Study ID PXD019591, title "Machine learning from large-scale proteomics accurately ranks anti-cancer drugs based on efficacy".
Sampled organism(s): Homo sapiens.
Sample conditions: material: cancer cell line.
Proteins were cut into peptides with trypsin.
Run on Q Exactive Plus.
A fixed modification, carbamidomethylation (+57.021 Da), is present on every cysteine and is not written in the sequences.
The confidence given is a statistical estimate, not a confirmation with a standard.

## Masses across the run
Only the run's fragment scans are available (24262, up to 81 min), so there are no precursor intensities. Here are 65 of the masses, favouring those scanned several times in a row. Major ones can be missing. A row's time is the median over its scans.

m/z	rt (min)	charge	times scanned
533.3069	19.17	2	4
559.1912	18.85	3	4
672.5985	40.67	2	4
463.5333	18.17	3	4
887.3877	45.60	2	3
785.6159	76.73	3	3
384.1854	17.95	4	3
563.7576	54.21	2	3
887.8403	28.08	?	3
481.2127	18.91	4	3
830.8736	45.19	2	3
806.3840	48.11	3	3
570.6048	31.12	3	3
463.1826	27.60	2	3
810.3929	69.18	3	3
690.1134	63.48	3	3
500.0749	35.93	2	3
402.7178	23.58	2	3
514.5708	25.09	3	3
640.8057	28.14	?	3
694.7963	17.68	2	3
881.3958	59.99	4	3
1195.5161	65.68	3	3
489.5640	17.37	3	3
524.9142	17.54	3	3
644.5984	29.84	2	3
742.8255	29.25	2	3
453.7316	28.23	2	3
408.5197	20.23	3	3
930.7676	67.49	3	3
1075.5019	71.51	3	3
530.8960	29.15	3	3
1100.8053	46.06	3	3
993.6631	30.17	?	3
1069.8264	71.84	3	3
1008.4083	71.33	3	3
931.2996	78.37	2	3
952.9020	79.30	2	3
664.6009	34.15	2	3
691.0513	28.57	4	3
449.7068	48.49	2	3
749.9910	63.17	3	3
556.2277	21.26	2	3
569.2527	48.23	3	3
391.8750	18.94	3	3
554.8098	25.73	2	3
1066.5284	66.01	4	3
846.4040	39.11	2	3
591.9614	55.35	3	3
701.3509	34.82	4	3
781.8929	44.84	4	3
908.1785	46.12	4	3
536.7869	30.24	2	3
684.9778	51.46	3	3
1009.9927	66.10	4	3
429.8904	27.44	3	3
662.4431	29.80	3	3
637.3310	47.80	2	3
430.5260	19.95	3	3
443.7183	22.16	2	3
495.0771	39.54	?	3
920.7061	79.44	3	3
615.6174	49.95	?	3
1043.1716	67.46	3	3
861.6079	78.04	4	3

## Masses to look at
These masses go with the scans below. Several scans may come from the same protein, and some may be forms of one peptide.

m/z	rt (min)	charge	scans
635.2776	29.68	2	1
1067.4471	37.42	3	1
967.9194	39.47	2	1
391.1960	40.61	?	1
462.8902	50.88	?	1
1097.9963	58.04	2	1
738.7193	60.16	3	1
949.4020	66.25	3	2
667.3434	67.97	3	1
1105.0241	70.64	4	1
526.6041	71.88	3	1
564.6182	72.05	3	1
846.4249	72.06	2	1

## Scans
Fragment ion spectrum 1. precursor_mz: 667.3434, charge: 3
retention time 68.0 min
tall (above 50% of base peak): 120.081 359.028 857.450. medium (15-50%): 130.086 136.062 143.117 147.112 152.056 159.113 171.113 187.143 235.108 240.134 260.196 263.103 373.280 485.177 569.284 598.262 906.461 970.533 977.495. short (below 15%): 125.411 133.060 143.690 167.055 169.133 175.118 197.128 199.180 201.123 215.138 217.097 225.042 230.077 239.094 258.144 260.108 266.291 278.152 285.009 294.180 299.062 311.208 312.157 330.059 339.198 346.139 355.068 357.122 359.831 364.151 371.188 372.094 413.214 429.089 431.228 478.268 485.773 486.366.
Fragment matches: nothing assigned
Ranking: not identified

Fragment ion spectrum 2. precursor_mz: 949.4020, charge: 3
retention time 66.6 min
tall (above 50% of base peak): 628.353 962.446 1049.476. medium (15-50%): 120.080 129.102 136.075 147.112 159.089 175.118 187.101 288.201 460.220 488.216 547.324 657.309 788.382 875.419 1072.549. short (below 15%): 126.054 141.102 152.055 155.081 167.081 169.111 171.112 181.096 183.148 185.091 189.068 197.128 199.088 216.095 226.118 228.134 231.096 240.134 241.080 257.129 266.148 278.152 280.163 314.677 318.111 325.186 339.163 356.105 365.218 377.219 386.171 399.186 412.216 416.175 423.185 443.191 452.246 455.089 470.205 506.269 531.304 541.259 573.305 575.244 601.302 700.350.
Fragment matches:
* 175.118 = y1
* 288.201 = y2
* 531.304 = y4
* 628.353 = y5
* 314.677 = y5²⁺
* 788.382 = y6
* 875.419 = y7
* 962.446 = y8
* 1049.476 = y9
* 189.068 = b2
* 318.111 = b3
* 488.216 = b5
* 601.302 = b6
* 470.205 = b5-H2O
* 460.220 = a5
* 573.305 = a6
* 155.081 = internal-PG
* 171.112 = internal-GL
* 216.095 = internal-GAS
* 231.096 = internal-TE
* 399.186 = internal-PTEA
* 159.089 = immonium W
Ranking:
1. GMEGLIS(ph)PTEAMGNSNGASSSCPGWLR (tentative, 55%)
2. GMEGLISPTEAMGNS(ph)NGASSSCPGWLR (speculative, 25%)
3. GMEGLISPT(ph)EAMGNSNGASSSCPGWLR (speculative, 5%)
Localization is not certain.
From: Serine/threonine-protein kinase Nek9 (NEK9, Q8TD19)

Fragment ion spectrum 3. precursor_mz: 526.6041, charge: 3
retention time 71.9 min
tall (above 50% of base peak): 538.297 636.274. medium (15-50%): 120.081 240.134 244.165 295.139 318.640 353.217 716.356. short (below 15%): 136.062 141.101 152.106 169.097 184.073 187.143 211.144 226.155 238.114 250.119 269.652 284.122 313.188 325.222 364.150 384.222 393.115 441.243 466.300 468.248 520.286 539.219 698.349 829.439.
Fragment matches:
* 244.165 = y2
* 539.219 = y5
* 636.274 = y6
* 318.640 = y6²⁺
* 716.356 = b7
* 829.439 = b8
* 226.155 = y2-H2O
* 313.188 = y3-H3PO4
* 384.222 = y4-H3PO4
* 441.243 = y5-H3PO4
* 538.297 = y6-H3PO4
* 269.652 = y6-H3PO4²⁺
* 698.349 = b7-H2O
* 187.143 = a2
* 141.101 = internal-PA-CO
* 169.097 = internal-PA
* 211.144 = internal-LP
* 240.134 = internal-PAA
* 284.122 = internal-DPA
* 353.217 = internal-PAAL
* 364.150 = internal-TFD
* 393.115 = internal-PGAS(ph)
* 466.300 = internal-PAALL
* 120.081 = immonium F
Ranking:
1. LTFDPAALLPGAS(ph)PK (firm, 99%)
From: CapZ-interacting protein (RCSD1, Q6JBY9)

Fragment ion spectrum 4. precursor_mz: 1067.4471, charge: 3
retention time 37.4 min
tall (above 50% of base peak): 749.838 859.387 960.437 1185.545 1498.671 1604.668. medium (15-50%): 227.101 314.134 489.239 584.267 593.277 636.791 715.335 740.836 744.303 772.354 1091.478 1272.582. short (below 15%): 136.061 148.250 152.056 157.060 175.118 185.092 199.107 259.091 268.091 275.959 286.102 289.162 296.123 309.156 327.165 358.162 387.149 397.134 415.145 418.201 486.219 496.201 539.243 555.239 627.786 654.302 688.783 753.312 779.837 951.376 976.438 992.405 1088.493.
Fragment matches:
* 175.118 = y1
* 289.162 = y2
* 418.201 = y3
* 489.239 = y4
* 715.335 = y6
* 772.354 = y7
* 859.387 = y8
* 960.437 = y9
* 1088.493 = y10
* 1185.545 = y11
* 593.277 = y11²⁺
* 1272.582 = y12
* 636.791 = y12²⁺
* 1498.671 = y14
* 749.838 = y14²⁺
* 584.267 = y11-H2O²⁺
* 627.786 = y12-H2O²⁺
* 740.836 = y14-H2O²⁺
* 157.060 = b2-H3PO4
* 286.102 = b3-H3PO4
* 415.145 = b4-H3PO4
* 951.376 = b9-H3PO4
* 688.783 = b13-H3PO4²⁺
* 753.312 = b14-H3PO4²⁺
* 1604.668 = b15-H3PO4
* 185.092 = internal-SP
* 199.107 = internal-PE-CO
* 227.101 = internal-PE
* 259.091 = internal-EE
* 296.123 = internal-PES-H2O
* 309.156 = internal-PQT-H2O
* 314.134 = internal-PES
* 327.165 = internal-PQT
* 358.162 = internal-EEV
* 387.149 = internal-QEE
* 486.219 = internal-QEEV
* 539.243 = internal-PESPQ
* 555.239 = internal-PAQEE
Ranking:
1. S(ph)SEEVDGQHPAQEEVPESPQTSGPEAENR (fair, 65%)
2. SS(ph)EEVDGQHPAQEEVPESPQTSGPEAENR (speculative, 30%)
Localization is not certain.
From: CapZ-interacting protein (RCSD1, Q6JBY9)

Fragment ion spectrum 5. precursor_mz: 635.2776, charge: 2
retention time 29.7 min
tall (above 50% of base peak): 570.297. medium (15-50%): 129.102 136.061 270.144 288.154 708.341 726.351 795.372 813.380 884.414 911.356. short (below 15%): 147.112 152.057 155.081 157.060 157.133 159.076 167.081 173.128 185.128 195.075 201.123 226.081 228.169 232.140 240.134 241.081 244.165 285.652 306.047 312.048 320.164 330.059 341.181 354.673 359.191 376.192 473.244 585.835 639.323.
Fragment matches:
* 232.140 = y2
* 376.192 = y4
* 473.244 = y5
* 570.297 = y6
* 285.652 = y6²⁺
* 911.356 = y9
* 288.154 = b3
* 359.191 = b4
* 639.323 = y7-H3PO4
* 320.164 = y7-H3PO4²⁺
* 726.351 = y8-H3PO4
* 813.380 = y9-H3PO4
* 884.414 = y10-H3PO4
* 157.060 = b2-H2O
* 270.144 = b3-H2O
* 341.181 = b4-H2O
* 155.081 = internal-PG
* 157.133 = internal-LA-CO
* 159.076 = internal-AS
* 173.128 = internal-SL-CO
* 185.128 = internal-LA
* 201.123 = internal-SL
Ranking:
1. SSLASSS(ph)PPGSGR (firm, 98%)
From: Liprin-alpha-1 (PPFIA1, Q13136)

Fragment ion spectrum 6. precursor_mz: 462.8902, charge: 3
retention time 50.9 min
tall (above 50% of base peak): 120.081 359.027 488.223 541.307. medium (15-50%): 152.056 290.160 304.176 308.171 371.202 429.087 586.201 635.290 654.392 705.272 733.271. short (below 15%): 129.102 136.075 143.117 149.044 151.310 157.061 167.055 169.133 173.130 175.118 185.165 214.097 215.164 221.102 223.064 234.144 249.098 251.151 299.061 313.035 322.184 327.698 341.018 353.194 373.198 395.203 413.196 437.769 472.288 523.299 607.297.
Fragment matches:
* 234.144 = y2
* 371.202 = y3
* 541.307 = y5
* 654.392 = y6
* 327.698 = y6²⁺
* 304.176 = b2
* 586.201 = b4
* 733.271 = b5
* 129.102 = y1-H2O
* 353.194 = y3-H2O
* 523.299 = y5-H2O
* 373.198 = b3-H3PO4
* 488.223 = b4-H3PO4
* 635.290 = b5-H3PO4
* 705.272 = a5
* 251.151 = internal-LH
* 308.171 = internal-GLH
* 395.203 = internal-GLHS
* 120.081 = immonium F
Ranking:
1. RFS(ph)DFLGLHSK (firm, 99%)
From: Sorting nexin-2 (SNX2, O60749)

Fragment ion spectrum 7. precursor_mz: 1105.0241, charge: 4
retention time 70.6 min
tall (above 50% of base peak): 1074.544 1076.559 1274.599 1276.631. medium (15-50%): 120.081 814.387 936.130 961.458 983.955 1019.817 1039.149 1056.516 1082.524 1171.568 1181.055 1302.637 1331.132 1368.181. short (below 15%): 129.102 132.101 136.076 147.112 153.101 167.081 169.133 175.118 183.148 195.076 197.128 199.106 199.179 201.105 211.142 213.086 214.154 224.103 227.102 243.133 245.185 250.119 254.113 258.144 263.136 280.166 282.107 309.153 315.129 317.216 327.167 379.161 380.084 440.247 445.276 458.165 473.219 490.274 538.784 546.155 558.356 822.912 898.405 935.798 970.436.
Fragment matches:
* 147.112 = y1
* 317.216 = y3
* 445.276 = y4
* 558.356 = y5
* 1076.559 = y9
* 538.784 = y9²⁺
* 1171.568 = y21²⁺
* 1276.631 = y23²⁺
* 1039.149 = y28³⁺
* 258.144 = b2
* 814.387 = b7
* 961.458 = b8
* 1074.544 = b9
* 1302.637 = b11
* 129.102 = y1-H2O
* 183.148 = internal-IP-CO
* 211.142 = internal-IP
* 213.086 = internal-PD
* 243.133 = internal-EL
* 315.129 = internal-ENA
* 380.084 = internal-PDS(ph)
* 440.247 = internal-PLSAA
* 120.081 = immonium F
* 136.076 = immonium Y
Ranking:
1. KELENAEFIPMPDS(ph)PSPLSAAFSESEKDTLPYEELQGLK (fair, 65%)
2. KELENAEFIPMPDSPS(ph)PLSAAFSESEKDTLPYEELQGLK (speculative, 25%)
Localization is not certain.
From: Serine/threonine-protein kinase Nek9 (NEK9, Q8TD19)

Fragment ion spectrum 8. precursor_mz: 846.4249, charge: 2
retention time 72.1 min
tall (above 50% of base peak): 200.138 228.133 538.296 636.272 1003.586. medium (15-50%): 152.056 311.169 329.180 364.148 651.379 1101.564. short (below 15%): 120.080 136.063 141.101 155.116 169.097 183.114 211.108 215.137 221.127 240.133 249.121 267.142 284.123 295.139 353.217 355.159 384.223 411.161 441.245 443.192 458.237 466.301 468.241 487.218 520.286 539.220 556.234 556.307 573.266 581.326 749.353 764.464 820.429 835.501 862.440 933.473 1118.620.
Fragment matches:
* 411.161 = y3
* 539.220 = y5
* 636.272 = y6
* 749.353 = y7
* 862.440 = y8
* 933.473 = y9
* 1101.564 = y11
* 228.133 = b2
* 329.180 = b3
* 384.223 = y4-H3PO4
* 441.245 = y5-H3PO4
* 538.296 = y6-H3PO4
* 651.379 = y7-H3PO4
* 764.464 = y8-H3PO4
* 835.501 = y9-H3PO4
* 1003.586 = y11-H3PO4
* 1118.620 = y12-H3PO4
* 211.108 = b2-NH3
* 311.169 = b3-H2O
* 458.237 = b4-H2O
* 573.266 = b5-H2O
* 200.138 = a2
* 141.101 = internal-PA-CO
* 169.097 = internal-PA
* 215.137 = internal-LT
* 221.127 = internal-TF-CO
* 240.133 = internal-PAA
* 249.121 = internal-TF
* 284.123 = internal-DPA
* 353.217 = internal-PAAL
* 355.159 = internal-DPAA
* 364.148 = internal-TFD
* 466.301 = internal-PAALL
* 120.080 = immonium F
Ranking:
1. NLTFDPAALLPGAS(ph)PK (firm, 99%)
From: CapZ-interacting protein (RCSD1, Q6JBY9)

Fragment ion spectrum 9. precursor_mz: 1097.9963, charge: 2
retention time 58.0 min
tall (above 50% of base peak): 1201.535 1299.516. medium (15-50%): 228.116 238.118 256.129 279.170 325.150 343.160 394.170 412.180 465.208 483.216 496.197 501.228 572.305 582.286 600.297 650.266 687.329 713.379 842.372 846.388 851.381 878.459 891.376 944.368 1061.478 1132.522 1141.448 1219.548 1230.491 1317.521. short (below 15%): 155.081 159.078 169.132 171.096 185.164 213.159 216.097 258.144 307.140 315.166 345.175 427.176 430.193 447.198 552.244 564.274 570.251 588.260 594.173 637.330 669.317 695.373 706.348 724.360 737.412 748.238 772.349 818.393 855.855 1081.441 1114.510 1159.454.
Fragment matches:
* 279.170 = y2
* 878.459 = y9
* 427.176 = b4
* 594.173 = b5
* 748.238 = b7
* 944.368 = b9
* 1159.454 = b11
* 1230.491 = b12
* 1317.521 = b13
* 496.197 = b5-H3PO4
* 650.266 = b7-H3PO4
* 846.388 = b9-H3PO4
* 1061.478 = b11-H3PO4
* 1141.448 = b11-H2O
* 1132.522 = b12-H3PO4
* 1219.548 = b13-H3PO4
* 1299.516 = b13-H2O
* 155.081 = internal-PG
* 159.078 = internal-AS
* 185.164 = internal-VL-CO
* 213.159 = internal-VL
* 216.097 = internal-SQ
* 238.118 = internal-ASP-H2O
* 256.129 = internal-ASP
* 258.144 = internal-SAV
* 315.166 = internal-VSQ
* 343.160 = internal-SPGT
* 345.175 = internal-SSAV
* 430.193 = internal-PGTSS
* 501.228 = internal-PGTSSA
Ranking:
1. SMAHS(ph)PGPVSQASPGTSSAVLF (good, 90%)
From: [F-actin]-monooxygenase MICAL1 (MICAL1, Q8TDZ2)

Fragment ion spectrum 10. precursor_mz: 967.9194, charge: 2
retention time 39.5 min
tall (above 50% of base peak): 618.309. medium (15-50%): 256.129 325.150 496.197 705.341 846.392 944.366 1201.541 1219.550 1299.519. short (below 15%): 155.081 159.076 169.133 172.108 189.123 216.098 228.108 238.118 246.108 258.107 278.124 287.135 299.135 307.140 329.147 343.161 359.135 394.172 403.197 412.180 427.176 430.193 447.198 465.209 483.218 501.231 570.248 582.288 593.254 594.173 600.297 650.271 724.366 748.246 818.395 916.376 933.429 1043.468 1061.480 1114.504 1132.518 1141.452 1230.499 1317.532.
Against scan 9, this peptide measures about 260.15 Da lighter. Recurring here: scan 9's b4, b5, b7, b9, b12 and b13. Moved by the same mass: scan 9's y9 to 618.309 (y7 here).
Fragment matches:
* 189.123 = y2
* 618.309 = y7
* 705.341 = y8
* 427.176 = b4
* 594.173 = b5
* 748.246 = b7
* 944.366 = b9
* 1230.499 = b12
* 1317.532 = b13
* 600.297 = y7-H2O
* 496.197 = b5-H3PO4
* 593.254 = b6-H3PO4
* 650.271 = b7-H3PO4
* 846.392 = b9-H3PO4
* 933.429 = b10-H3PO4
* 1061.480 = b11-H3PO4
* 1141.452 = b11-H2O
* 1132.518 = b12-H3PO4
* 1219.550 = b13-H3PO4
* 1299.519 = b13-H2O
* 916.376 = a9
* 155.081 = internal-PG
* 159.076 = internal-AS
* 216.098 = internal-SQ
* 238.118 = internal-ASP-H2O
* 246.108 = internal-GTS
* 256.129 = internal-ASP
* 287.135 = internal-SQA
* 343.161 = internal-SPGT
* 430.193 = internal-PGTSS
* 501.231 = internal-PGTSSA
Ranking:
1. SMAHS(ph)PGPVSQASPGTSSAV (firm, 99%)
From: [F-actin]-monooxygenase MICAL1 (MICAL1, Q8TDZ2)

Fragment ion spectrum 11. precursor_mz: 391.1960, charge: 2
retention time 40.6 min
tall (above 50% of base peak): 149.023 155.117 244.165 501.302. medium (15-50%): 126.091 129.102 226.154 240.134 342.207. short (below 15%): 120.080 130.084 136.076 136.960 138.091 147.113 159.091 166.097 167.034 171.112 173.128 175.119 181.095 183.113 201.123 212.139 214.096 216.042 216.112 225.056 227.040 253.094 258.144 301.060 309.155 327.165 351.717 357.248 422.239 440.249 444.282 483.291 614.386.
Fragment matches:
* 147.113 = y1
* 244.165 = y2
* 357.248 = y3
* 444.282 = y4
* 501.302 = y5
* 614.386 = y6
* 129.102 = y1-H2O
* 130.084 = y1-NH3
* 226.154 = y2-H2O
* 483.291 = y5-H2O
* 183.113 = b2-H3PO4
* 240.134 = b3-H3PO4
* 327.165 = b4-H3PO4
* 440.249 = b5-H3PO4
* 253.094 = a2
* 342.207 = p-H3PO4²⁺
* 171.112 = internal-LG
* 173.128 = internal-SL-CO
* 201.123 = internal-SL
* 258.144 = internal-LGS
Ranking:
1. S(ph)LGSLPK (firm, 99%)
From: Elongin-A (ELOA, Q14241)

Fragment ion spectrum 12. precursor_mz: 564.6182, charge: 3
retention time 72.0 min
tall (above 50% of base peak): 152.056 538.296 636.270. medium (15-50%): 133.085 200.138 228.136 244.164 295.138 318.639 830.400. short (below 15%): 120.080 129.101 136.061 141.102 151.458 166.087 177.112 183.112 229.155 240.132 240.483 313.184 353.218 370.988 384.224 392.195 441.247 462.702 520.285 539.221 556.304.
Same neutral mass as scan 8, at another charge and at about the same time. Shared peaks include that scan's b2, y5 and y6.
Fragment matches:
* 244.164 = y2
* 539.221 = y5
* 636.270 = y6
* 318.639 = y6²⁺
* 228.136 = b2
* 830.400 = b8
* 129.101 = y1-H2O
* 313.184 = y3-H3PO4
* 384.224 = y4-H3PO4
* 441.247 = y5-H3PO4
* 538.296 = y6-H3PO4
* 200.138 = a2
* 240.132 = internal-PAA
* 353.218 = internal-PAAL
* 120.080 = immonium F
Ranking:
1. NLTFDPAALLPGAS(ph)PK (good, 90%)
From: CapZ-interacting protein (RCSD1, Q6JBY9)

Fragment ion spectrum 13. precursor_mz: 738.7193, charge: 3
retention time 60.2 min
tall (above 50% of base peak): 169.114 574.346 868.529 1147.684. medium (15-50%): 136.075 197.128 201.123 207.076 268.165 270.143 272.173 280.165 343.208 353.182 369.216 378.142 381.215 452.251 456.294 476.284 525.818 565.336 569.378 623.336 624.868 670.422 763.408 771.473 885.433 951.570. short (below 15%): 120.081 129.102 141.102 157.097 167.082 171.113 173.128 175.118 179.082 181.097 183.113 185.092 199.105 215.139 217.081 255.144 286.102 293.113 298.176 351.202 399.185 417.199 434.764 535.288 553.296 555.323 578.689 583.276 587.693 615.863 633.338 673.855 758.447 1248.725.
Fragment matches:
* 175.118 = y1
* 272.173 = y2
* 343.208 = y3
* 456.294 = y4
* 569.378 = y5
* 670.422 = y6
* 771.473 = y7
* 868.529 = y8
* 434.764 = y8²⁺
* 623.336 = y11²⁺
* 673.855 = y12²⁺
* 201.123 = b2
* 417.199 = b4
* 255.144 = y2-NH3
* 951.570 = y9-H3PO4
* 476.284 = y9-H3PO4²⁺
* 525.818 = y10-H3PO4²⁺
* 1147.684 = y11-H3PO4
* 574.346 = y11-H3PO4²⁺
* 1248.725 = y12-H3PO4
* 624.868 = y12-H3PO4²⁺
* 758.447 = y15-H3PO4²⁺
* 183.113 = b2-H2O
* 270.143 = b3-H2O
* 399.185 = b4-H2O
* 583.276 = b6-H2O
* 173.128 = a2
* 157.097 = internal-PS-CO
* 167.082 = internal-PS-H2O
* 171.113 = internal-AV
* 185.092 = internal-PS
* 197.128 = internal-PV
* 215.139 = internal-TL
* 217.081 = internal-SE
* 268.165 = internal-PAV
* 280.165 = internal-VTP-H2O
* 298.176 = internal-VTP
* 353.182 = internal-PSPA
* 369.216 = internal-PAVT
* 378.142 = internal-PVT(ph)
* 452.251 = internal-PSPAV
* 553.296 = internal-PSPAVT
* 565.336 = internal-PAVTPV
Ranking:
1. LSSEPSPAVTPVT(ph)PTTLIAPR (firm, 99%)
From: Sorting nexin-2 (SNX2, O60749)

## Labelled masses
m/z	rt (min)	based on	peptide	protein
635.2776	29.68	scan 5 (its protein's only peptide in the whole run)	SSLASSS(ph)PPGSGR	PPFIA1 (rests on one peptide)
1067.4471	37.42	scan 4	S(ph)SEEVDGQHPAQEEVPESPQTSGPEAENR (site uncertain)	RCSD1
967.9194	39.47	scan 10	SMAHS(ph)PGPVSQASPGTSSAV	MICAL1
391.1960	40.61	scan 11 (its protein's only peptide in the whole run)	S(ph)LGSLPK	ELOA (rests on one peptide)
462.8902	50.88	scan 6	RFS(ph)DFLGLHSK	SNX2
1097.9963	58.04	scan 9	SMAHS(ph)PGPVSQASPGTSSAVLF	MICAL1
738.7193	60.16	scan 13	LSSEPSPAVTPVT(ph)PTTLIAPR	SNX2
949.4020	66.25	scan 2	GMEGLIS(ph)PTEAMGNSNGASSSCPGWLR (site uncertain)	NEK9
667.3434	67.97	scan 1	unknown	-
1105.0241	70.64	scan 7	KELENAEFIPMPDS(ph)PSPLSAAFSESEKDTLPYEELQGLK (site uncertain)	NEK9
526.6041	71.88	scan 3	LTFDPAALLPGAS(ph)PK	RCSD1
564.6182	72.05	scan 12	NLTFDPAALLPGAS(ph)PK	RCSD1
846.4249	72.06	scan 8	NLTFDPAALLPGAS(ph)PK	RCSD1

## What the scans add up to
- Scans 2 and 7: 2 peptides of Serine/threonine-protein kinase Nek9 (NEK9, Q8TD19). These scans cover residues 787-852 of its 979 residues.
- Scans 3, 4, 8 and 12: 3 peptides of CapZ-interacting protein (RCSD1, Q6JBY9). These scans cover residues 92-107 and 267-295 of its 416 residues.
- Scans 6 and 13: 2 peptides of Sorting nexin-2 (SNX2, O60749). These scans cover residues 92-112 and 183-193 of its 519 residues.
- Scans 9 and 10: 2 peptides of [F-actin]-monooxygenase MICAL1 (MICAL1, Q8TDZ2). These scans cover residues 613-634 of its 1067 residues.